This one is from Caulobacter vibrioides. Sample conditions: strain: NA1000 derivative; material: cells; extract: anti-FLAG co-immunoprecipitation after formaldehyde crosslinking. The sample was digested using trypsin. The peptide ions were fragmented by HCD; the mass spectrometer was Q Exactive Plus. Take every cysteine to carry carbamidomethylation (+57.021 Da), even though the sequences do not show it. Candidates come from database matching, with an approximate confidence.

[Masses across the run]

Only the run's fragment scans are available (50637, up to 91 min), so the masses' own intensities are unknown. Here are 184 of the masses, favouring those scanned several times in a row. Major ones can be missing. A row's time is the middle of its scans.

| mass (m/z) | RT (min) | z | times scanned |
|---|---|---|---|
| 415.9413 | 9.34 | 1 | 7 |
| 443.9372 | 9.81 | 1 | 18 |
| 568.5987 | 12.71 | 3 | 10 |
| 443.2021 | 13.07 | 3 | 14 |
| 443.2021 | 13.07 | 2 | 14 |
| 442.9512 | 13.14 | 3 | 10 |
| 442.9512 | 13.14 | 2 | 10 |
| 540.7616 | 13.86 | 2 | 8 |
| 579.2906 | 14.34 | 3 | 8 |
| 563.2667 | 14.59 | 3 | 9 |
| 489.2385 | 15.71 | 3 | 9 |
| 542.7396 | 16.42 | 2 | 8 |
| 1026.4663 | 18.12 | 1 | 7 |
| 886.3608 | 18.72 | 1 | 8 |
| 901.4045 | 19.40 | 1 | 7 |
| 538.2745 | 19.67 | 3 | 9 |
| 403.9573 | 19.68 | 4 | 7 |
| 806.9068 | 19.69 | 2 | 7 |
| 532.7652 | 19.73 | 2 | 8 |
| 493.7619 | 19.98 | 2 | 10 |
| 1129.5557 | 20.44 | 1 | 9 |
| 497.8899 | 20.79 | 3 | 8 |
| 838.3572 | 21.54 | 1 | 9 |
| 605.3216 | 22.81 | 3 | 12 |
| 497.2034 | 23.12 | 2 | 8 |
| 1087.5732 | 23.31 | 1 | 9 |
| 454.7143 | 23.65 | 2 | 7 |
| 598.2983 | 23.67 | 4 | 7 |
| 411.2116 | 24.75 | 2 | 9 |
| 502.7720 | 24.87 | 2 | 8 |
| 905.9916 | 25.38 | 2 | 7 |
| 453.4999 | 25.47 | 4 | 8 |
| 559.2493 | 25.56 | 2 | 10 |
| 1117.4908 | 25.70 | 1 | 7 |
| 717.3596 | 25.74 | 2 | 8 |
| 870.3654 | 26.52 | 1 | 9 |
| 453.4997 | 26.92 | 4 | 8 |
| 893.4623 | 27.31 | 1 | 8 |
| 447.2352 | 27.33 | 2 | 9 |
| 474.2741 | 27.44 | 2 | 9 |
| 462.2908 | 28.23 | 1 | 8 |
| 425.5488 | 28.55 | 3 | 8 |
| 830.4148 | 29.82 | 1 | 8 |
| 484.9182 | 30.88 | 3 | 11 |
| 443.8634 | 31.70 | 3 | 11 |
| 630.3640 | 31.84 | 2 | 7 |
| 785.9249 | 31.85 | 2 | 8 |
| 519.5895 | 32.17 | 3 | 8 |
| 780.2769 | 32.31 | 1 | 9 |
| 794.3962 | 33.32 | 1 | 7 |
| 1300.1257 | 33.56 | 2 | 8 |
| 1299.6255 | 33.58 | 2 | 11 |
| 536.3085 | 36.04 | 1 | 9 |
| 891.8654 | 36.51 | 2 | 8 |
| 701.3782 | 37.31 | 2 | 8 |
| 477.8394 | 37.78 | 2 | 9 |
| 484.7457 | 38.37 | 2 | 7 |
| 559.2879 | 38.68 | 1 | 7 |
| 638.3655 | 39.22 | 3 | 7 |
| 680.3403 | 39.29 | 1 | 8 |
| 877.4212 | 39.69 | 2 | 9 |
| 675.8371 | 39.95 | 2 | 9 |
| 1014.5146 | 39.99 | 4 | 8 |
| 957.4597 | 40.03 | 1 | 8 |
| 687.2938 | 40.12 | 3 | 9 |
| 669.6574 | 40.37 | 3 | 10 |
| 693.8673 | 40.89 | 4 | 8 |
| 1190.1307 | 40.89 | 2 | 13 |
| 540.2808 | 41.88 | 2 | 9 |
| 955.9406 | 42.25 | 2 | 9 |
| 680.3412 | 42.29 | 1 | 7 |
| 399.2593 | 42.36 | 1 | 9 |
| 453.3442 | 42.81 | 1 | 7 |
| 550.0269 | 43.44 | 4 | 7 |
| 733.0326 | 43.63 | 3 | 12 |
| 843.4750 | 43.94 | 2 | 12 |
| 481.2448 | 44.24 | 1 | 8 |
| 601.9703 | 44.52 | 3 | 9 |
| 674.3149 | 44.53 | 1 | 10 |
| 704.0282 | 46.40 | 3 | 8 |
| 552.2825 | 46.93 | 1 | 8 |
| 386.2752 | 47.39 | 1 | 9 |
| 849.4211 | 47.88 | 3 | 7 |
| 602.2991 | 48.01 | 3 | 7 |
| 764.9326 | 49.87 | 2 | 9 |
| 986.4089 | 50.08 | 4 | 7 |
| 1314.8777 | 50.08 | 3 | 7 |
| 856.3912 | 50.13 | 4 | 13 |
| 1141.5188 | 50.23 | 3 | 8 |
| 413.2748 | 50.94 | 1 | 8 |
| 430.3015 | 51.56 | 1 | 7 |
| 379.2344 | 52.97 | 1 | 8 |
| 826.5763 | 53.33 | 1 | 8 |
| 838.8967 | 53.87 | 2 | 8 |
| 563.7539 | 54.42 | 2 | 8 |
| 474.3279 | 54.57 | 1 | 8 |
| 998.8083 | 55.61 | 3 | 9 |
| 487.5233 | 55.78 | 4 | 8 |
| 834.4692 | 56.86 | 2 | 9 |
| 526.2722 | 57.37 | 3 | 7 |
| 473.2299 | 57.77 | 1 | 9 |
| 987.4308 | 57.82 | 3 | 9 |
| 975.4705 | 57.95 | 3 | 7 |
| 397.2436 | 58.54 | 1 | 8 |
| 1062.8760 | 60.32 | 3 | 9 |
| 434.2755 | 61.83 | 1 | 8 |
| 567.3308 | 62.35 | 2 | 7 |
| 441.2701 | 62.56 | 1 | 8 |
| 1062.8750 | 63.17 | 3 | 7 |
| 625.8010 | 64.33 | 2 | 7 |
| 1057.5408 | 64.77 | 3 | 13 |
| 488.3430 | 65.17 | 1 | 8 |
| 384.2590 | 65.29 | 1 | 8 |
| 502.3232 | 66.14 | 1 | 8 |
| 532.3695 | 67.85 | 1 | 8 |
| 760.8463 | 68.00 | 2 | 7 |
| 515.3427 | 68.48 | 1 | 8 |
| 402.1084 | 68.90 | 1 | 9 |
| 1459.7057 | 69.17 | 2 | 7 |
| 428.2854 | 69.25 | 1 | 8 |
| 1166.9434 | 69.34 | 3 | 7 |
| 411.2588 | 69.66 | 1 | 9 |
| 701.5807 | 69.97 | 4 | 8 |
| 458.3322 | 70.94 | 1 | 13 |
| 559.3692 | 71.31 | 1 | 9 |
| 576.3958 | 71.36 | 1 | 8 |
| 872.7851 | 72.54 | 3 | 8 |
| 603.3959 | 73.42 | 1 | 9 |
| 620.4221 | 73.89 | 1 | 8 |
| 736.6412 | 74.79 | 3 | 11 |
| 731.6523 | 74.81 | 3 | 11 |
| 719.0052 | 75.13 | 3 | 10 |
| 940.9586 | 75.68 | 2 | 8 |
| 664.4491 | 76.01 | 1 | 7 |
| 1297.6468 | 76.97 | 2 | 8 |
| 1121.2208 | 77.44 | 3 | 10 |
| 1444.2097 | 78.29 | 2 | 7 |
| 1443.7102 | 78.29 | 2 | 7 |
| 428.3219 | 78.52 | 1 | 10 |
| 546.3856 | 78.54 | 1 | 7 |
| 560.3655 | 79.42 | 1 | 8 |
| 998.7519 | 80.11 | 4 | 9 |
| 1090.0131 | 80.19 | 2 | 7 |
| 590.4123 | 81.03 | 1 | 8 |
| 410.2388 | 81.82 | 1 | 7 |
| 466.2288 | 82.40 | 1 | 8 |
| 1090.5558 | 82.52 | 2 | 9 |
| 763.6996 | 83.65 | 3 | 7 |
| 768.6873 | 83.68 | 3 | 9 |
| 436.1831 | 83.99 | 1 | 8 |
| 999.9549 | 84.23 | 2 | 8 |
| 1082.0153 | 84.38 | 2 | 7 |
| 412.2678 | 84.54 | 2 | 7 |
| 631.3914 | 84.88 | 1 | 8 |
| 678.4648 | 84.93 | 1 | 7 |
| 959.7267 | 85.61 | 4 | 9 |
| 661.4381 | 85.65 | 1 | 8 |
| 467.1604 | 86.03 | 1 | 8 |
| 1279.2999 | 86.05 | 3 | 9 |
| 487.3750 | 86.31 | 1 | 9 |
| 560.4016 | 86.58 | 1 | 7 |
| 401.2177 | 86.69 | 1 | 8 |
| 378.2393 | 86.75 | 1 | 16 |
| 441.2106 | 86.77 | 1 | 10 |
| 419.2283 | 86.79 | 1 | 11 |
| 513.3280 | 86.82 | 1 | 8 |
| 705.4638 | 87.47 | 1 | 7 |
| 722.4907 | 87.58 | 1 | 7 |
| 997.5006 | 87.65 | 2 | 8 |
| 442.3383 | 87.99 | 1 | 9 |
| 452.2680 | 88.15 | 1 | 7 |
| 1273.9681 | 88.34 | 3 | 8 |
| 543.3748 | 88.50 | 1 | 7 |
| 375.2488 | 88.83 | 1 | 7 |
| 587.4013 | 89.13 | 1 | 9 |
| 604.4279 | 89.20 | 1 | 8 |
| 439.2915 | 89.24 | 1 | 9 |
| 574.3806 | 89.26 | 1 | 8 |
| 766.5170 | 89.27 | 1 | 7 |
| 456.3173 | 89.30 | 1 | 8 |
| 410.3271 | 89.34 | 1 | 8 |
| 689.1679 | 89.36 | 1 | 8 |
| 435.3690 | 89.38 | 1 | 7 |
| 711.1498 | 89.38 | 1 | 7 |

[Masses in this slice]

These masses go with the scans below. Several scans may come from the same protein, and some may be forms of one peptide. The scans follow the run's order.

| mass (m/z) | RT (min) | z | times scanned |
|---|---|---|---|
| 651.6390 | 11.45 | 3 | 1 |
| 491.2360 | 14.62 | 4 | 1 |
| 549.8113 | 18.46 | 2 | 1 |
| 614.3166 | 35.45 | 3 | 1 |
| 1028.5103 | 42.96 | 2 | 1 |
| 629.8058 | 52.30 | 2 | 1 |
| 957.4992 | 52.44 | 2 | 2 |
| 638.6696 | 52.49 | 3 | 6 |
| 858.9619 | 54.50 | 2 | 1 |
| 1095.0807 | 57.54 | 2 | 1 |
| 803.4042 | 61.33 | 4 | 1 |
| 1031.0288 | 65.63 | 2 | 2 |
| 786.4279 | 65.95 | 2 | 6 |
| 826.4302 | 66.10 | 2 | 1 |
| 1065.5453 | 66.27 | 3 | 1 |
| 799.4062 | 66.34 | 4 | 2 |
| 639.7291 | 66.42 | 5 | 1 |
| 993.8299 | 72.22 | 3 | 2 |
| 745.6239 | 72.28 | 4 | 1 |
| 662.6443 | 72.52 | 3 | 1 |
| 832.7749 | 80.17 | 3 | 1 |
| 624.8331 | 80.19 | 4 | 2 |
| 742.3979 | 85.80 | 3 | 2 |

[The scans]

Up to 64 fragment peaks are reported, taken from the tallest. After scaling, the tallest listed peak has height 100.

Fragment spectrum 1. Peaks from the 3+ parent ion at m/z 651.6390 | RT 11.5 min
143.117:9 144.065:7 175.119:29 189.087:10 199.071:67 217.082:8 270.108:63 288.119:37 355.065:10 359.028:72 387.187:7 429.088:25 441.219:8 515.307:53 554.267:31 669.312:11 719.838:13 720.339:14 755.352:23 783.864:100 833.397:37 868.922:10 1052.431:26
Peaks accounted for:
| m/z | ion |
|---|---|
| 175.119 | y1+ |
| 189.087 | a2+ |
| 199.071 | b2-H2O+ |
| 217.082 | b2+ |
| 270.108 | b3-H2O+ |
| 288.119 | b3+ |
| 387.187 | b4+ |
| 441.219 | y8++ |
| 515.307 | y4+ |
| 554.267 | y10++ |
| 669.312 | y12++ |
| 719.838 | y13++ |
| 720.339 | y13++ isotope |
| 755.352 | y14++ |
| 783.864 | y15++ |
| 833.397 | y16++ |
| 868.922 | y17++ |
Peptide: DTAVGATTEPEHGGDPSRR
Assignment confidence: almost certain, 99%
Protein: Ubiquinol-cytochrome c reductase iron-sulfur subunit (CCNA_00505, A0A0H3C5K1)

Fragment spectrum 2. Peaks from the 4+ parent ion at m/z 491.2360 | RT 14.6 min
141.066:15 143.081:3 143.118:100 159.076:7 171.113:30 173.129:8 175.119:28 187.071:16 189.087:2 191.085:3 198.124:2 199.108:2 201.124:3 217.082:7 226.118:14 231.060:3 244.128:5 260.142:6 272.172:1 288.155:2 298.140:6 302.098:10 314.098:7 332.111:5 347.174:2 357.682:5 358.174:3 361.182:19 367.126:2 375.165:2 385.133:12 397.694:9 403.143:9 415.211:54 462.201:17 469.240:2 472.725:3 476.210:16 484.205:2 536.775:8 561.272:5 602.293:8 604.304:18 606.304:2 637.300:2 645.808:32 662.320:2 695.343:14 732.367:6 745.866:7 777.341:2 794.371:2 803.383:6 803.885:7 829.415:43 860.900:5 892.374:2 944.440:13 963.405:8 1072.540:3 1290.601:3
Peaks accounted for:
| m/z | ion |
|---|---|
| 143.118 | a2+ |
| 159.076 | internal AD-CO |
| 171.113 | b2+ |
| 173.129 | internal TV-CO |
| 175.119 | y1+ |
| 187.071 | internal AD |
| 189.087 | internal DT-CO |
| 198.124 | internal PQ-CO |
| 201.124 | internal TV |
| 217.082 | internal DT |
| 226.118 | internal PQ |
| 231.060 | internal DD |
| 244.128 | internal KD |
| 260.142 | internal MK |
| 288.155 | internal TVS |
| 302.098 | internal ADD |
| 314.098 | internal DDT-H2O |
| 332.111 | internal DDT |
| 347.174 | internal SMK |
| 357.682 | y6-H2O++ |
| 358.174 | y6-NH3++ |
| 361.182 | y3+ |
| 403.143 | internal ADDT |
| 415.211 | y7++ |
| 462.201 | internal SMKD |
| 469.240 | internal KDPQ |
| 472.725 | y8++ |
| 476.210 | y4+ |
| 536.775 | y9++ |
| 602.293 | y10++ |
| 604.304 | y5+ |
| 637.300 | y11-NH3++ |
| 645.808 | y11++ |
| 695.343 | y12++ |
| 732.367 | y6+ |
| 745.866 | y13++ |
| 794.371 | y14-H2O++ |
| 803.383 | y14++ |
| 803.885 | y14++ isotope |
| 829.415 | y7+ |
| 860.900 | y15++ |
| 944.440 | y8+ |
| 1072.540 | y9+ |
| 1290.601 | y11+ |
Peptide: AVADDTVSMKDPQKDADR
Assignment confidence: almost certain, 99%
Protein: Ubiquinol-cytochrome c reductase iron-sulfur subunit (CCNA_00505, A0A0H3C5K1)

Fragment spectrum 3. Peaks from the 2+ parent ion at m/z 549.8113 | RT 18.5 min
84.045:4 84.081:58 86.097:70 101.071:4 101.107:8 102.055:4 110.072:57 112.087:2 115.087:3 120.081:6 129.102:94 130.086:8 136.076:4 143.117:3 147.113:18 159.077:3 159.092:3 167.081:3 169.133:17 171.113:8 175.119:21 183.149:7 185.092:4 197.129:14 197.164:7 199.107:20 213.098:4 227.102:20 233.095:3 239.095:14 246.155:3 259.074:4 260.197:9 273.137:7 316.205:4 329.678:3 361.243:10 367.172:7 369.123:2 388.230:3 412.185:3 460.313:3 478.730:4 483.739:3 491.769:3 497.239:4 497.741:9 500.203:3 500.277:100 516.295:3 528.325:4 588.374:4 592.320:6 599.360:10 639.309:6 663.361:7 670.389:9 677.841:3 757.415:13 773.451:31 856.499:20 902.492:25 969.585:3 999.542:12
Peaks accounted for:
| m/z | ion |
|---|---|
| 84.045 | E-H2O immonium |
| 84.081 | K-NH3 immonium |
| 86.097 | L/I immonium |
| 101.071 | Q immonium |
| 101.107 | K immonium |
| 102.055 | E immonium |
| 129.102 | y1-H2O+ |
| 130.086 | y1-NH3+ |
| 147.113 | y1+ |
| 169.133 | a2+ |
| 197.129 | b2+ |
| 260.197 | y2+ |
| 361.243 | y3+ |
| 412.185 | internal PEGQ |
| 460.313 | y4+ |
| 491.769 | y9-NH3++ |
| 500.277 | y9++ |
| 588.374 | y5+ |
| 639.309 | b6+ |
| 773.451 | y7+ |
| 902.492 | y8+ |
| 999.542 | y9+ |
Peptide: VPEGQQVTLK
Assignment confidence: almost certain, 99%
Protein: Ubiquinol-cytochrome c reductase iron-sulfur subunit (CCNA_00505, A0A0H3C5K1)

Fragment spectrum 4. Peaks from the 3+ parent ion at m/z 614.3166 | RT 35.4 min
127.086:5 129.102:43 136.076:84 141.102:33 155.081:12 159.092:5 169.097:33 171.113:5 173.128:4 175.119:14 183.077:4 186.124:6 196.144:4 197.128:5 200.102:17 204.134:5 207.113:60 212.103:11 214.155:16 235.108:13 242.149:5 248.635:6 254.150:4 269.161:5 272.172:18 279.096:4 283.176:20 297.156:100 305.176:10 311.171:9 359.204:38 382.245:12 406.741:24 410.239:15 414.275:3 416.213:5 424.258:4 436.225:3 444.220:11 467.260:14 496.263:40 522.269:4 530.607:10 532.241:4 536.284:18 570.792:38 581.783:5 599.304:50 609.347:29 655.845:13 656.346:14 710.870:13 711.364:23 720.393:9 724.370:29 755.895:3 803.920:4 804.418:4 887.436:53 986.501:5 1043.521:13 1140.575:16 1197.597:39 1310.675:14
Peaks accounted for:
| m/z | ion |
|---|---|
| 127.086 | internal GP-CO |
| 136.076 | Y immonium |
| 141.102 | internal PA-CO |
| 155.081 | internal GP |
| 169.097 | internal PA |
| 171.113 | internal IG |
| 175.119 | y1+ |
| 200.102 | internal AQ |
| 207.113 | a2+ |
| 212.103 | internal GPG |
| 214.155 | internal QI-CO |
| 235.108 | b2+ |
| 242.149 | internal QI |
| 248.635 | y4++ |
| 254.150 | internal PGV |
| 272.172 | y2+ |
| 279.096 | internal YD |
| 297.156 | internal PAQ |
| 305.176 | y5++ |
| 311.171 | internal GPGV |
| 359.204 | y3+ |
| 410.239 | internal PAQI |
| 444.220 | y7++ |
| 467.260 | internal PAQIG |
| 496.263 | y4+ |
| 522.269 | y9++ |
| 532.241 | internal PGVYD |
| 536.284 | y15+++ |
| 570.792 | y10++ |
| 599.304 | y11++ |
| 609.347 | y5+ |
| 655.845 | y12++ |
| 656.346 | y12++ isotope |
| 710.870 | y13-H2O++ |
| 711.364 | y13-NH3++ |
| 724.370 | y6+ |
| 803.920 | y15++ |
| 804.418 | y15++ isotope |
| 887.436 | y7+ |
| 986.501 | y8+ |
| 1043.521 | y9+ |
| 1140.575 | y10+ |
| 1197.597 | y11+ |
| 1310.675 | y12+ |
Peptide: AYPAQIGPGVYDIHSPR
Assignment confidence: almost certain, 99%
Protein: 5-methyltetrahydropteroyltriglutamate--homocysteine methyltransferase (metE, Q9AAW1)

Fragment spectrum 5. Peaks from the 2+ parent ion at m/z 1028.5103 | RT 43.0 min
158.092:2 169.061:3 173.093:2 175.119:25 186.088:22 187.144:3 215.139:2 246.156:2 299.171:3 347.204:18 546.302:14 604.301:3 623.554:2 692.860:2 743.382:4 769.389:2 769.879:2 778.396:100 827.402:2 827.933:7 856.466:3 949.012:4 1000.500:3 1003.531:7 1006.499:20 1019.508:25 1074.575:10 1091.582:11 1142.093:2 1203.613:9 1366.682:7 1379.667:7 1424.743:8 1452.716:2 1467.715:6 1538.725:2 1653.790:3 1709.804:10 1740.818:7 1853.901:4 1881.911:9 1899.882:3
Peaks accounted for:
| m/z | ion |
|---|---|
| 158.092 | a2+ |
| 169.061 | b2-NH3+ |
| 173.093 | internal AT |
| 175.119 | y1+ |
| 186.088 | b2+ |
| 246.156 | y2+ |
| 299.171 | b3+ |
| 347.204 | y3+ |
| 546.302 | y9++ |
| 604.301 | y5+ |
| 743.382 | y6-NH3+ |
| 769.389 | y13-H2O++ |
| 769.879 | y13-NH3++ |
| 778.396 | y13++ |
| 827.402 | y14-NH3++ |
| 856.466 | y7-NH3+ |
| 1003.531 | y8-NH3+ |
| 1019.508 | prec-H2O++ |
| 1074.575 | y9-NH3+ |
| 1091.582 | y9+ |
| 1203.613 | y10-NH3+ |
| 1366.682 | y11-NH3+ |
| 1452.716 | b13+ |
| 1467.715 | y12-NH3+ |
| 1653.790 | y14-NH3+ |
| 1709.804 | b15+ |
| 1740.818 | y15-NH3+ |
| 1853.901 | y16-NH3+ |
| 1881.911 | b17+ |
Peptide: GQISDATYEAFLRQETAR
Assignment confidence: highly likely, 90%
Protein: 5-methyltetrahydropteroyltriglutamate--homocysteine methyltransferase (metE, Q9AAW1)

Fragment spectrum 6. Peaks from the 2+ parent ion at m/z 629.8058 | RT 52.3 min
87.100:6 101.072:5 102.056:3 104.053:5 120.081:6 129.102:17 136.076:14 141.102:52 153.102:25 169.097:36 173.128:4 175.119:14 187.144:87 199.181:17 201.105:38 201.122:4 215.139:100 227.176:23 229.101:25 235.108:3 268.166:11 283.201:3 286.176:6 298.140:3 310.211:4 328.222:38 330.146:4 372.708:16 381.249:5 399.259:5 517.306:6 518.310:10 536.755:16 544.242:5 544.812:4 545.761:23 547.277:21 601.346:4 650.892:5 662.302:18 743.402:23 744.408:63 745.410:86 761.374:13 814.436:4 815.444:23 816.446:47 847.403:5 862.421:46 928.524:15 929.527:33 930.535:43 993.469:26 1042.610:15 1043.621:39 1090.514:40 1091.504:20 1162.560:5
Peaks accounted for:
| m/z | ion |
|---|---|
| 104.053 | M immonium |
| 141.102 | a2+ |
| 169.097 | b2+ |
| 175.119 | y1+ |
| 330.146 | internal PMT |
| 536.755 | y8-H2O++ |
| 544.242 | internal PMTVD |
| 545.761 | y8++ |
| 547.277 | y3+ |
| 662.302 | y4+ |
| 761.374 | y5+ |
| 862.421 | y6+ |
| 993.469 | y7+ |
| 1090.514 | y8+ |
Peptide: PAPMTVDWWR
Assignment confidence: almost certain, 99%
Protein: 5-methyltetrahydropteroyltriglutamate--homocysteine methyltransferase (metE, Q9AAW1)

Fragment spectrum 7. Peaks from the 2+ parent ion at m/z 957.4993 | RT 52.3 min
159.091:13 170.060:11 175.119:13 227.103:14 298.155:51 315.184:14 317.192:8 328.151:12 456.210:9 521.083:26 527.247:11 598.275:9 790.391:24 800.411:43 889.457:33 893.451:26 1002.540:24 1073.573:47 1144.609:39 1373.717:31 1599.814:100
Peaks accounted for:
| m/z | ion |
|---|---|
| 159.091 | W immonium |
| 175.119 | y1+ |
| 227.103 | internal PE |
| 298.155 | b2-NH3+ |
| 315.184 | b2+ |
| 317.192 | y3+ |
| 328.151 | internal PET |
| 456.210 | internal PETQ |
| 527.247 | internal PETQA |
| 790.391 | y7+ |
| 800.411 | y15++ |
| 889.457 | y8+ |
| 893.451 | y16++ |
| 1002.540 | y9+ |
| 1073.573 | y10+ |
| 1144.609 | y11+ |
| 1373.717 | y13+ |
| 1599.814 | y15+ |
Peptide: KWPETQAAIVNMVEAAR
Assignment confidence: almost certain, 99%
Protein: 5-methyltetrahydropteroyltriglutamate--homocysteine methyltransferase (metE, Q9AAW1)

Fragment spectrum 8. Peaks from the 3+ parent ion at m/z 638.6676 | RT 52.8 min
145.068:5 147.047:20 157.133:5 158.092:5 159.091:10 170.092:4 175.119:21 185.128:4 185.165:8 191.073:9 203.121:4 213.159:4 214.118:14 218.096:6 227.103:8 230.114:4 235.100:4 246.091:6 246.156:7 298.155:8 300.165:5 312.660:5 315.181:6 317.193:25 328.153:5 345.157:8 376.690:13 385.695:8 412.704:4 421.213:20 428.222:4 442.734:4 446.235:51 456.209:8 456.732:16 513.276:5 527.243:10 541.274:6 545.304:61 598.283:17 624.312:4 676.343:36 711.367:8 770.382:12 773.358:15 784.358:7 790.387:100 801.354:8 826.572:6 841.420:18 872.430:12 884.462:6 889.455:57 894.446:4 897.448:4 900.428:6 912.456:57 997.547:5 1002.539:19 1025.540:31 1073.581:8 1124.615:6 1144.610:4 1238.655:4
The same neutral mass as scan 7, at another charge and at about the same time. The peaks in common include that scan's b2+, y1+, y3+, y7+, y8+, y9+, y10+ and y11+.
Peaks accounted for:
| m/z | ion |
|---|---|
| 157.133 | internal AI-CO |
| 158.092 | b2++ |
| 159.091 | W immonium |
| 175.119 | y1+ |
| 185.128 | internal AI |
| 185.165 | internal IV-CO |
| 213.159 | internal IV |
| 214.118 | internal VN |
| 218.096 | internal NM-CO |
| 227.103 | internal PE |
| 230.114 | internal TQ |
| 246.091 | internal NM |
| 246.156 | y2+ |
| 298.155 | b2-NH3+ |
| 300.165 | y3-NH3+ |
| 312.660 | b5-H2O++ |
| 315.181 | b2+ |
| 317.193 | y3+ |
| 345.157 | internal VNM |
| 376.690 | b6-H2O++ |
| 385.695 | b6++ |
| 412.704 | b7-NH3++ |
| 421.213 | b7++ |
| 428.222 | y4-H2O+ |
| 446.235 | y4+ |
| 456.209 | internal PETQ |
| 456.732 | b8++ |
| 513.276 | b9++ |
| 527.243 | internal PETQA |
| 541.274 | b4+ |
| 545.304 | y5+ |
| 598.283 | internal PETQAA |
| 624.312 | b5-H2O+ |
| 676.343 | y6+ |
| 770.382 | b6+ |
| 773.358 | y7-NH3+ |
| 790.387 | y7+ |
| 841.420 | b7+ |
| 872.430 | y8-NH3+ |
| 884.462 | a8+ |
| 889.455 | y8+ |
| 894.446 | b8-H2O+ |
| 912.456 | b8+ |
| 997.547 | a9+ |
| 1002.539 | y9+ |
| 1025.540 | b9+ |
| 1073.581 | y10+ |
| 1124.615 | b10+ |
| 1144.610 | y11+ |
| 1238.655 | b11+ |
Peptide: KWPETQAAIVNMVEAAR
Assignment confidence: almost certain, 99%
Protein: 5-methyltetrahydropteroyltriglutamate--homocysteine methyltransferase (metE, Q9AAW1)

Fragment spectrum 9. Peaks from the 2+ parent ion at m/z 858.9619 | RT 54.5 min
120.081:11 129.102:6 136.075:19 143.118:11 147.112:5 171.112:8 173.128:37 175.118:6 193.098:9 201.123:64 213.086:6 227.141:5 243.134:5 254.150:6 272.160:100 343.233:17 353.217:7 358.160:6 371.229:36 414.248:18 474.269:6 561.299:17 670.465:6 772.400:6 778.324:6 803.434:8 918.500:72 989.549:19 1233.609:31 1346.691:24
Peaks accounted for:
| m/z | ion |
|---|---|
| 120.081 | F immonium |
| 129.102 | y1-H2O+ |
| 143.118 | internal AV-CO |
| 147.112 | y1+ |
| 171.112 | internal AV |
| 173.128 | a2+ |
| 201.123 | b2+ |
| 254.150 | b3-H2O+ |
| 272.160 | b3+ |
| 343.233 | a4+ |
| 353.217 | b4-H2O+ |
| 358.160 | internal IDE |
| 371.229 | b4+ |
| 474.269 | y4+ |
| 561.299 | y5+ |
| 803.434 | y7-H2O+ |
| 918.500 | y8+ |
| 989.549 | y9+ |
| 1233.609 | y11+ |
| 1346.691 | y12+ |
Peptide: SIAVIDEAPFLSAQQK
Assignment confidence: almost certain, 99%
Protein: TIM-barrel metal-dependent hydrolase (CCNA_03283, A0A0H3CB82)

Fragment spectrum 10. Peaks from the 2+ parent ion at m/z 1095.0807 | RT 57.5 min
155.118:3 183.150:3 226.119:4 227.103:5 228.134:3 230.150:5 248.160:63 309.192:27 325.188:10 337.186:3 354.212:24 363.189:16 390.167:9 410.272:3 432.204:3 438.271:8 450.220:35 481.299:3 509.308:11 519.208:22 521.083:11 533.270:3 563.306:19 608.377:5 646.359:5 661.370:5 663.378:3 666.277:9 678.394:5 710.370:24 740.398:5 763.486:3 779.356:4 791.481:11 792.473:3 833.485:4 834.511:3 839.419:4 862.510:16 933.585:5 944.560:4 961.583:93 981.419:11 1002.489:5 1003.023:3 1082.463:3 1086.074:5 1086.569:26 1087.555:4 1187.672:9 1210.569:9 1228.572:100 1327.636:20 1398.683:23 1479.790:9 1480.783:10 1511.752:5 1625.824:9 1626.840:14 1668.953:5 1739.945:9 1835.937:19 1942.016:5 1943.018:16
Peaks accounted for:
| m/z | ion |
|---|---|
| 226.119 | internal GPA |
| 227.103 | internal PE |
| 228.134 | internal LN |
| 230.150 | y2-H2O+ |
| 248.160 | y2+ |
| 325.188 | internal PLN |
| 337.186 | b4-NH3+ |
| 354.212 | b4+ |
| 363.189 | y3+ |
| 390.167 | internal PEY |
| 432.204 | y4-H2O+ |
| 438.271 | internal PLNL |
| 450.220 | y4+ |
| 481.299 | b10++ |
| 509.308 | internal PLNLA |
| 519.208 | internal PEYE |
| 563.306 | y5+ |
| 608.377 | internal PLNLAV |
| 661.370 | b7-NH3+ |
| 666.277 | internal PEYEF |
| 678.394 | b7+ |
| 710.370 | y6+ |
| 740.398 | b14++ |
| 763.486 | a8+ |
| 779.356 | internal PEYEFL |
| 791.481 | b8+ |
| 839.419 | y7+ |
| 862.510 | b9+ |
| 933.585 | a10+ |
| 944.560 | b10-NH3+ |
| 961.583 | b10+ |
| 1002.489 | y8+ |
| 1086.074 | prec-H2O++ |
| 1086.569 | prec-NH3++ |
| 1187.672 | b12+ |
| 1210.569 | y10-H2O+ |
| 1228.572 | y10+ |
| 1327.636 | y11+ |
| 1398.683 | y12+ |
| 1479.790 | b14+ |
| 1480.783 | b14+ isotope |
| 1511.752 | y13+ |
| 1625.824 | y14+ |
| 1626.840 | b15+ |
| 1739.945 | b16+ |
| 1835.937 | y16+ |
| 1942.016 | b18+ |
Peptide: KGPAPLNLAVPEYEFLSDTK
Assignment confidence: almost certain, 99%
Protein: Ubiquinol-cytochrome c reductase iron-sulfur subunit (CCNA_00505, A0A0H3C5K1)

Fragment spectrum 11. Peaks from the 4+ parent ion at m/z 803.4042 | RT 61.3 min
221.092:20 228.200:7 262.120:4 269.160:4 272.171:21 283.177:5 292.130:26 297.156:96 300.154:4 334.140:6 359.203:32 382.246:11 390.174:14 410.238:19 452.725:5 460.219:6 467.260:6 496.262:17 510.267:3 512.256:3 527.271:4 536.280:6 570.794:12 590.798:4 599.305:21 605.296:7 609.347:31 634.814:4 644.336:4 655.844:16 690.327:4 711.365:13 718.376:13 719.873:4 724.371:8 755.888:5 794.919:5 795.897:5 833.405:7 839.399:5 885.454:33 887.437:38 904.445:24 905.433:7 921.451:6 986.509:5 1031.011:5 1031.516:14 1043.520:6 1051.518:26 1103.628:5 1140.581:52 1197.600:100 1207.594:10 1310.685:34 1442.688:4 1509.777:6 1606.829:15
Against scan 4, this peptide measures about 1369.66 Da heavier. Shared peaks include scan 4's y9+, y10+, y10++, y11+, y11++, y12+, y12++ and y15+++.
Peaks accounted for:
| m/z | ion |
|---|---|
| 221.092 | internal GY |
| 272.171 | y2+ |
| 292.130 | internal GYA |
| 297.156 | internal PAQ |
| 300.154 | internal LDA |
| 334.140 | internal DAF |
| 359.203 | y3+ |
| 410.238 | internal PAQI |
| 452.725 | b8++ |
| 460.219 | internal YPAQ |
| 467.260 | internal PAQIG |
| 496.262 | y4+ |
| 536.280 | y15+++ |
| 570.794 | y10++ |
| 590.798 | y11-NH3++ |
| 599.305 | y11++ |
| 605.296 | b5+ |
| 609.347 | y5+ |
| 655.844 | y12++ |
| 711.365 | y13-NH3++ |
| 718.376 | b6+ |
| 719.873 | y13++ |
| 724.371 | y6+ |
| 794.919 | y15-H2O++ |
| 833.405 | b7+ |
| 885.454 | y16++ |
| 887.437 | y7+ |
| 904.445 | b8+ |
| 986.509 | y8+ |
| 1031.011 | y19++ |
| 1043.520 | y9+ |
| 1051.518 | b9+ |
| 1140.581 | y10+ |
| 1197.600 | y11+ |
| 1207.594 | b11+ |
| 1310.685 | y12+ |
| 1509.777 | y14+ |
| 1606.829 | y15+ |
Peptide: SKM[Oxidation]ELLDAFVGYAYPAQIGPGVYDIHSPR
Assignment confidence: almost certain, 99%
Protein: 5-methyltetrahydropteroyltriglutamate--homocysteine methyltransferase (metE, Q9AAW1)

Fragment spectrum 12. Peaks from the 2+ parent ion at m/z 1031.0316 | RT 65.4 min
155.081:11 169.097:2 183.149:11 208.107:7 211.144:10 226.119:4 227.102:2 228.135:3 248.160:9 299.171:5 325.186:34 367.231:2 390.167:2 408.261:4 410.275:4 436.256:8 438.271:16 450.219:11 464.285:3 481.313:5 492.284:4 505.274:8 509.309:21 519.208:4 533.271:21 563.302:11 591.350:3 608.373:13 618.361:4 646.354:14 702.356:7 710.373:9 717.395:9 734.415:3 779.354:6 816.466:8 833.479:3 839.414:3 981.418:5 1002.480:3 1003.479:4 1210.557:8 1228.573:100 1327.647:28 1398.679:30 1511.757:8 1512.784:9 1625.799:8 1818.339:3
Relative to scan 10, the neutral mass is about 128.10 Da lighter. Recurring here: scan 10's y6+, y7+, y8+, y10+, y11+, y12+, y13+ and y14+. Shifted by that mass: scan 10's b4+ to 226.119 (b3+ here), b9+ to 734.415 (b8+ here), b10+ to 833.479 (b9+ here).
Peaks accounted for:
| m/z | ion |
|---|---|
| 155.081 | b2+ |
| 169.097 | internal PA |
| 183.149 | internal PL-CO |
| 208.107 | b3-H2O+ |
| 211.144 | internal PL |
| 226.119 | b3+ |
| 227.102 | internal PE |
| 228.135 | internal LN |
| 248.160 | y2+ |
| 299.171 | internal NLA |
| 325.186 | internal PLN |
| 390.167 | internal PEY |
| 408.261 | a5+ |
| 436.256 | b5+ |
| 438.271 | internal PLNL |
| 450.219 | y4+ |
| 509.309 | internal PLNLA |
| 519.208 | internal PEYE |
| 533.271 | b6-NH3+ |
| 563.302 | y5+ |
| 608.373 | internal PLNLAV |
| 646.354 | b7-NH3+ |
| 710.373 | y6+ |
| 717.395 | b8-NH3+ |
| 734.415 | b8+ |
| 816.466 | b9-NH3+ |
| 833.479 | b9+ |
| 839.414 | y7+ |
| 1002.480 | y8+ |
| 1003.479 | y8+ isotope |
| 1210.557 | y10-H2O+ |
| 1228.573 | y10+ |
| 1327.647 | y11+ |
| 1398.679 | y12+ |
| 1511.757 | y13+ |
| 1625.799 | y14+ |
Peptide: GPAPLNLAVPEYEFLSDTK
Assignment confidence: almost certain, 99%
Protein: Ubiquinol-cytochrome c reductase iron-sulfur subunit (CCNA_00505, A0A0H3C5K1)

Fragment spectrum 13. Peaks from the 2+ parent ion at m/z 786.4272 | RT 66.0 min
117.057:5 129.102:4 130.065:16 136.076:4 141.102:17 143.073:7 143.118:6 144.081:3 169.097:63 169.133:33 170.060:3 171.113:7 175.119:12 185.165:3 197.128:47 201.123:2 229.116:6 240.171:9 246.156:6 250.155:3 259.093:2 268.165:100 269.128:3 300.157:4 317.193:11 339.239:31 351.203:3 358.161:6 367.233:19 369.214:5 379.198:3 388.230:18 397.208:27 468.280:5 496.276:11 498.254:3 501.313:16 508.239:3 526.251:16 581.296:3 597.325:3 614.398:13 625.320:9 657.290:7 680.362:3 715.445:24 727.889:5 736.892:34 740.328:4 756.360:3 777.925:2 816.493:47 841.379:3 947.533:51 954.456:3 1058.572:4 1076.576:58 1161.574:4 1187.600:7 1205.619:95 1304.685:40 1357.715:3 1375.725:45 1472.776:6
Peaks accounted for:
| m/z | ion |
|---|---|
| 141.102 | internal PA-CO |
| 143.118 | internal AV-CO |
| 169.097 | internal PA |
| 169.133 | a2+ |
| 171.113 | internal AV |
| 175.119 | y1+ |
| 197.128 | b2+ |
| 201.123 | internal VE-CO |
| 229.116 | internal VE |
| 240.171 | a3+ |
| 246.156 | y2+ |
| 250.155 | b3-H2O+ |
| 259.093 | internal EE |
| 268.165 | b3+ |
| 300.157 | internal AVE |
| 317.193 | y3+ |
| 339.239 | a4+ |
| 358.161 | internal VEE |
| 367.233 | b4+ |
| 388.230 | y4+ |
| 397.208 | internal PAVE |
| 468.280 | a5+ |
| 496.276 | b5+ |
| 501.313 | y5+ |
| 526.251 | internal PAVEE |
| 597.325 | a6+ |
| 614.398 | y6+ |
| 625.320 | b6+ |
| 657.290 | internal PAVEEM |
| 715.445 | y7+ |
| 727.889 | y14-H2O++ |
| 736.892 | y14++ |
| 756.360 | b7+ |
| 816.493 | y8+ |
| 947.533 | y9+ |
| 1058.572 | y10-H2O+ |
| 1076.576 | y10+ |
| 1187.600 | y11-H2O+ |
| 1205.619 | y11+ |
| 1304.685 | y12+ |
| 1357.715 | y13-H2O+ |
| 1375.725 | y13+ |
| 1472.776 | y14+ |
Peptide: VPAVEEMTTLLAAAR
Assignment confidence: almost certain, 99%
Protein: 5-methyltetrahydropteroyltriglutamate--homocysteine methyltransferase (metE, Q9AAW1)

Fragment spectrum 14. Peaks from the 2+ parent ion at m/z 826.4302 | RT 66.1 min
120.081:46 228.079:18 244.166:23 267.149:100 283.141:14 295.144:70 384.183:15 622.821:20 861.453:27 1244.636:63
Peaks accounted for:
| m/z | ion |
|---|---|
| 120.081 | F immonium |
| 244.166 | y2+ |
| 267.149 | a2+ |
| 283.141 | internal PGQ |
| 295.144 | b2+ |
| 622.821 | y11++ |
| 861.453 | y7+ |
| 1244.636 | y11+ |
Peptide: FFIPGQTPFMLEPK
Assignment confidence: highly likely, 90%
Protein: UvrABC system protein C (uvrC, Q9A4F3)

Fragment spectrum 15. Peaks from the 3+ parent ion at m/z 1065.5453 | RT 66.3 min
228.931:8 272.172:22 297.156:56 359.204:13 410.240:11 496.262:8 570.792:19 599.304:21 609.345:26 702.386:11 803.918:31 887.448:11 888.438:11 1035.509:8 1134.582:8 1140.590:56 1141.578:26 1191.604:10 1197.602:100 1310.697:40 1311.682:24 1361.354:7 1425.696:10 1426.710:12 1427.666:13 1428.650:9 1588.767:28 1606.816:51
Compared with scan 11, the neutral mass is about 15.97 Da lighter. Shared peaks include that scan's y5+, y7+, y10+, y10++, y11+, y11++, y12+ and y15+. Shifted by that mass: that scan's b6+ to 702.386, b11+ to 1191.604.
Peaks accounted for:
| m/z | ion |
|---|---|
| 272.172 | y2+ |
| 297.156 | internal PAQ |
| 359.204 | y3+ |
| 410.240 | internal PAQI |
| 496.262 | y4+ |
| 570.792 | y10++ |
| 599.304 | y11++ |
| 609.345 | y5+ |
| 702.386 | b6+ |
| 803.918 | y15++ |
| 887.448 | y7+ |
| 888.438 | b8+ |
| 1035.509 | b9+ |
| 1134.582 | b10+ |
| 1140.590 | y10+ |
| 1191.604 | b11+ |
| 1197.602 | y11+ |
| 1310.697 | y12+ |
| 1425.696 | b13+ |
| 1426.710 | b13+ isotope |
| 1588.767 | b14+ |
| 1606.816 | y15+ |
Peptide: SKMELLDAFVGYAYPAQIGPGVYDIHSPR
Assignment confidence: highly likely, 90%
Protein: 5-methyltetrahydropteroyltriglutamate--homocysteine methyltransferase (metE, Q9AAW1)

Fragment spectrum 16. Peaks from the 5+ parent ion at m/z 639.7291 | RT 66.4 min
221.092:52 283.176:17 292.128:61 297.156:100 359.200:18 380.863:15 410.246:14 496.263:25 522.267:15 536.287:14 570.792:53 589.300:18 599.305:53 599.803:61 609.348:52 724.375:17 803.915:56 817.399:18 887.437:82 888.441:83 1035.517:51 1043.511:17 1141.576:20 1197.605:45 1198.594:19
The same neutral mass as scan 15, in a different charge state and at about the same time. Recurring here: that scan's y3+, y4+, y5+, y7+, y10++, y11+, y11++ and y15++.
Peaks accounted for:
| m/z | ion |
|---|---|
| 221.092 | internal GY |
| 292.128 | internal GYA |
| 297.156 | internal PAQ |
| 359.200 | y3+ |
| 380.863 | y10+++ |
| 496.263 | y4+ |
| 522.267 | y9++ |
| 536.287 | y15+++ |
| 570.792 | y10++ |
| 589.300 | b5+ |
| 599.305 | y11++ |
| 599.803 | y11++ isotope |
| 609.348 | y5+ |
| 724.375 | y6+ |
| 803.915 | y15++ |
| 817.399 | b7+ |
| 887.437 | y7+ |
| 888.441 | b8+ |
| 1035.517 | b9+ |
| 1043.511 | y9+ |
| 1197.605 | y11+ |
Peptide: SKMELLDAFVGYAYPAQIGPGVYDIHSPR
Assignment confidence: highly likely, 90%
Protein: 5-methyltetrahydropteroyltriglutamate--homocysteine methyltransferase (metE, Q9AAW1)

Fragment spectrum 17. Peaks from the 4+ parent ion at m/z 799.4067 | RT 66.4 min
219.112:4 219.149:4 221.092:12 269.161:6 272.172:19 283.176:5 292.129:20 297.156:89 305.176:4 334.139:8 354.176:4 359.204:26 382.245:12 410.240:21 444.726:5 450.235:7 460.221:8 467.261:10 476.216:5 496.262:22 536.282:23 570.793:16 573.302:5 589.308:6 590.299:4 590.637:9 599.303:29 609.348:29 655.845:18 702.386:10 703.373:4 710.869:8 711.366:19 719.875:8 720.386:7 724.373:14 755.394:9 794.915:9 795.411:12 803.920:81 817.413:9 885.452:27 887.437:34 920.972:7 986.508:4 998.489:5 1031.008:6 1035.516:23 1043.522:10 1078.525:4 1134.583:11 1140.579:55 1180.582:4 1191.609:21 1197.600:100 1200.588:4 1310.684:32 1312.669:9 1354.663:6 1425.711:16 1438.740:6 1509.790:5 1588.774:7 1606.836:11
Same neutral mass as scan 16, at another charge and at about the same time. The peaks in common include scan 16's y6+, y7+, y9+, y10++, y11+, y11++, y15++ and y15+++.
Peaks accounted for:
| m/z | ion |
|---|---|
| 219.112 | internal AF |
| 221.092 | internal GY |
| 272.172 | y2+ |
| 292.129 | internal GYA |
| 297.156 | internal PAQ |
| 305.176 | y5++ |
| 334.139 | internal DAF |
| 354.176 | y6-NH3++ |
| 359.204 | y3+ |
| 410.240 | internal PAQI |
| 444.726 | b8++ |
| 460.221 | internal YPAQ |
| 467.261 | internal PAQIG |
| 476.216 | b4+ |
| 496.262 | y4+ |
| 536.282 | y15+++ |
| 570.793 | y10++ |
| 590.299 | y11-H2O++ |
| 590.637 | y16+++ |
| 599.303 | y11++ |
| 609.348 | y5+ |
| 655.845 | y12++ |
| 702.386 | b6+ |
| 710.869 | y13-H2O++ |
| 711.366 | y13-NH3++ |
| 719.875 | y13++ |
| 724.373 | y6+ |
| 755.394 | y14++ |
| 795.411 | y15-NH3++ |
| 803.920 | y15++ |
| 817.413 | b7+ |
| 885.452 | y16++ |
| 887.437 | y7+ |
| 920.972 | y17++ |
| 986.508 | y8+ |
| 1031.008 | y19++ |
| 1035.516 | b9+ |
| 1043.522 | y9+ |
| 1134.583 | b10+ |
| 1140.579 | y10+ |
| 1180.582 | y11-NH3+ |
| 1191.609 | b11+ |
| 1197.600 | y11+ |
| 1310.684 | y12+ |
| 1354.663 | b12+ |
| 1425.711 | b13+ |
| 1438.740 | y13+ |
| 1509.790 | y14+ |
| 1588.774 | b14+ |
| 1606.836 | y15+ |
Peptide: SKMELLDAFVGYAYPAQIGPGVYDIHSPR
Assignment confidence: almost certain, 99%
Protein: 5-methyltetrahydropteroyltriglutamate--homocysteine methyltransferase (metE, Q9AAW1)

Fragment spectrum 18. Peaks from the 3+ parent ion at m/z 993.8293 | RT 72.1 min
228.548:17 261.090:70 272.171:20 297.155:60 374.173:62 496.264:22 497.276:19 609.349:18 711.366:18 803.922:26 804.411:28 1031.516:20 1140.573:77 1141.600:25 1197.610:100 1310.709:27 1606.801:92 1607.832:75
Relative to scan 17, this peptide measures about 215.13 Da lighter. The peaks in common include scan 17's y2+, y4+, y5+, y10+, y11+, y12+ and y15++. Moved by the same mass: that scan's b4+ to 261.090 (b2+ here).
Peaks accounted for:
| m/z | ion |
|---|---|
| 261.090 | b2+ |
| 272.171 | y2+ |
| 297.155 | internal PAQ |
| 374.173 | b3+ |
| 496.264 | y4+ |
| 609.349 | y5+ |
| 711.366 | y13-NH3++ |
| 803.922 | y15++ |
| 1140.573 | y10+ |
| 1197.610 | y11+ |
| 1310.709 | y12+ |
Peptide: MELLDAFVGYAYPAQIGPGVYDIHSPR
Assignment confidence: highly likely, 90%
Protein: 5-methyltetrahydropteroyltriglutamate--homocysteine methyltransferase (metE, Q9AAW1)

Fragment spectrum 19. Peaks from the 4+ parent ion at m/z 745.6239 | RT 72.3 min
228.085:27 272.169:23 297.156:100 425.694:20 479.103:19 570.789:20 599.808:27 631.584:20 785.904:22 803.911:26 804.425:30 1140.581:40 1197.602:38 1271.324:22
Same neutral mass as scan 18, in a different charge state and at about the same time. Recurring here: scan 18's y2+, y10+, y11+ and y15++.
Peaks accounted for:
| m/z | ion |
|---|---|
| 272.169 | y2+ |
| 297.156 | internal PAQ |
| 570.789 | y10++ |
| 803.911 | y15++ |
| 1140.581 | y10+ |
| 1197.602 | y11+ |
Peptide: MELLDAFVGYAYPAQIGPGVYDIHSPR
Assignment confidence: about even, 60%
Alternatives: another sequence or form, about even, 40%
Protein: 5-methyltetrahydropteroyltriglutamate--homocysteine methyltransferase (metE, Q9AAW1), if the peptide is right

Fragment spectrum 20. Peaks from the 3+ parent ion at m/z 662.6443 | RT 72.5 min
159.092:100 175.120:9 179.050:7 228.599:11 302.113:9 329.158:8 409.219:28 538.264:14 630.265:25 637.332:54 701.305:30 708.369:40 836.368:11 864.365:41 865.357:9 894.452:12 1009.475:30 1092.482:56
Peaks accounted for:
| m/z | ion |
|---|---|
| 159.092 | W immonium |
| 175.120 | y1+ |
| 302.113 | internal DW |
| 329.158 | b3+ |
| 409.219 | y3+ |
| 538.264 | y4+ |
| 630.265 | b5+ |
| 637.332 | y5+ |
| 701.305 | b6+ |
| 708.369 | y6+ |
| 836.368 | a7+ |
| 864.365 | b7+ |
| 894.452 | y7+ |
| 1009.475 | y8+ |
| 1092.482 | b9+ |
Peptide: RGDWDAYLDWAVESFR
Assignment confidence: almost certain, 99%
Protein: 5-methyltetrahydropteroyltriglutamate--homocysteine methyltransferase (metE, Q9AAW1)

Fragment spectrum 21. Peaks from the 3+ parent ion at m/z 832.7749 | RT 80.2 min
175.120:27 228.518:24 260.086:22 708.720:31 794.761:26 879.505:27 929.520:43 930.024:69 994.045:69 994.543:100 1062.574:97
Peaks accounted for:
| m/z | ion |
|---|---|
| 175.120 | y1+ |
| 260.086 | b3+ |
| 929.520 | y17++ |
| 930.024 | y17++ isotope |
| 994.045 | y18++ |
| 994.543 | y18++ isotope |
| 1062.574 | y19++ |
Peptide: DGSLHETTALSLATQVLEALRDR
Assignment confidence: about even, 60%
Alternatives: another sequence or form, about even, 40%
Protein: 3-ketoacyl-CoA thiolase (CCNA_00075, A0A0H3C565), if the peptide is right

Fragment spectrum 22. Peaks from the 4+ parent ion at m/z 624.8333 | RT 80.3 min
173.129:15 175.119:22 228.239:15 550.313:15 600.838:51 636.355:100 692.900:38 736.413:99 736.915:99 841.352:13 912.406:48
Peaks accounted for:
| m/z | ion |
|---|---|
| 175.119 | y1+ |
| 550.313 | y9++ |
| 600.838 | y10++ |
| 636.355 | y11++ |
| 692.900 | y12++ |
| 736.413 | y13++ |
| 736.915 | y13++ isotope |
| 912.406 | b9+ |
Peptide: DGSLHETTALSLATQVLEALRDR
Assignment confidence: highly likely, 90%
Protein: 3-ketoacyl-CoA thiolase (CCNA_00075, A0A0H3C565)

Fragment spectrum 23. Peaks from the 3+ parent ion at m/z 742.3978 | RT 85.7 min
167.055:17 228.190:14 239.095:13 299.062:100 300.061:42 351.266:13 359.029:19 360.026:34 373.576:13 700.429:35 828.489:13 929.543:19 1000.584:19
Peaks accounted for:
| m/z | ion |
|---|---|
| 700.429 | y6+ |
| 828.489 | y7+ |
| 929.543 | y8+ |
| 1000.584 | y9+ |
Peptide: DGSLHETTALSLATQVLEALR
Assignment confidence: about even, 60%
Alternatives: another sequence or form, about even, 40%
Protein: 3-ketoacyl-CoA thiolase (CCNA_00075, A0A0H3C565), if the peptide is right

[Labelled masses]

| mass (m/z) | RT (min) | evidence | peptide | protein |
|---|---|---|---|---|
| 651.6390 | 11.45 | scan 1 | DTAVGATTEPEHGGDPSRR | Ubiquinol-cytochrome c reductase iron-sulfur subunit (A0A0H3C5K1) |
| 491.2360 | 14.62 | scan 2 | AVADDTVSMKDPQKDADR | Ubiquinol-cytochrome c reductase iron-sulfur subunit (A0A0H3C5K1) |
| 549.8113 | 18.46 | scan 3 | VPEGQQVTLK | Ubiquinol-cytochrome c reductase iron-sulfur subunit (A0A0H3C5K1) |
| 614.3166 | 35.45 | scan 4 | AYPAQIGPGVYDIHSPR | metE |
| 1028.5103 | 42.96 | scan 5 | GQISDATYEAFLRQETAR | metE |
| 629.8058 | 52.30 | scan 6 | PAPMTVDWWR | metE |
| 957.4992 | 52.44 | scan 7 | KWPETQAAIVNMVEAAR | metE |
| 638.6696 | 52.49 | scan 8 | KWPETQAAIVNMVEAAR | metE |
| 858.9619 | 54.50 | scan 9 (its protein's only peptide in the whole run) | SIAVIDEAPFLSAQQK | TIM-barrel metal-dependent hydrolase (A0A0H3CB82) (rests on one peptide) |
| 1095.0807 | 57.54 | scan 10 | KGPAPLNLAVPEYEFLSDTK | Ubiquinol-cytochrome c reductase iron-sulfur subunit (A0A0H3C5K1) |
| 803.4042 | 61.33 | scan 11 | SKM[Oxidation]ELLDAFVGYAYPAQIGPGVYDIHSPR | metE |
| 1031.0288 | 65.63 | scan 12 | GPAPLNLAVPEYEFLSDTK | Ubiquinol-cytochrome c reductase iron-sulfur subunit (A0A0H3C5K1) |
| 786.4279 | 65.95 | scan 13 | VPAVEEMTTLLAAAR | metE |
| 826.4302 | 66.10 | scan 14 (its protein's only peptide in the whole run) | FFIPGQTPFMLEPK | uvrC (rests on one peptide) |
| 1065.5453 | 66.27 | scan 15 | SKMELLDAFVGYAYPAQIGPGVYDIHSPR | metE |
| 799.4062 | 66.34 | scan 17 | SKMELLDAFVGYAYPAQIGPGVYDIHSPR | metE |
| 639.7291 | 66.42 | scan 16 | SKMELLDAFVGYAYPAQIGPGVYDIHSPR | metE |
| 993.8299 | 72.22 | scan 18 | MELLDAFVGYAYPAQIGPGVYDIHSPR | metE |
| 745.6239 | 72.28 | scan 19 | MELLDAFVGYAYPAQIGPGVYDIHSPR (uncertain) | metE, if the peptide is right |
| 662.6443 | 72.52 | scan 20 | RGDWDAYLDWAVESFR | metE |
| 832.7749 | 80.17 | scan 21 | DGSLHETTALSLATQVLEALRDR (uncertain) | 3-ketoacyl-CoA thiolase (A0A0H3C565), if the peptide is right |
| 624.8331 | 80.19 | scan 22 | DGSLHETTALSLATQVLEALRDR | 3-ketoacyl-CoA thiolase (A0A0H3C565) |
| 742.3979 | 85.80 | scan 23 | DGSLHETTALSLATQVLEALR (uncertain) | 3-ketoacyl-CoA thiolase (A0A0H3C565), if the peptide is right |

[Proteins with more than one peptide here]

- Scans 1, 2, 3, 10 and 12: 5 peptides of Ubiquinol-cytochrome c reductase iron-sulfur subunit (CCNA_00505, A0A0H3C5K1). These scans cover residues 3-21, 66-75, 94-111 and 160-179 of its 183 residues.
- Scans 4, 5, 6, 7, 8, 11, 13, 15, 16, 17, 18 and 20: 8 peptides of 5-methyltetrahydropteroyltriglutamate--homocysteine methyltransferase (metE, Q9AAW1). These scans cover residues 474-491, 553-562, 635-650, 693-736 and 756-772 of its 777 residues. Scan 19 may belong here too.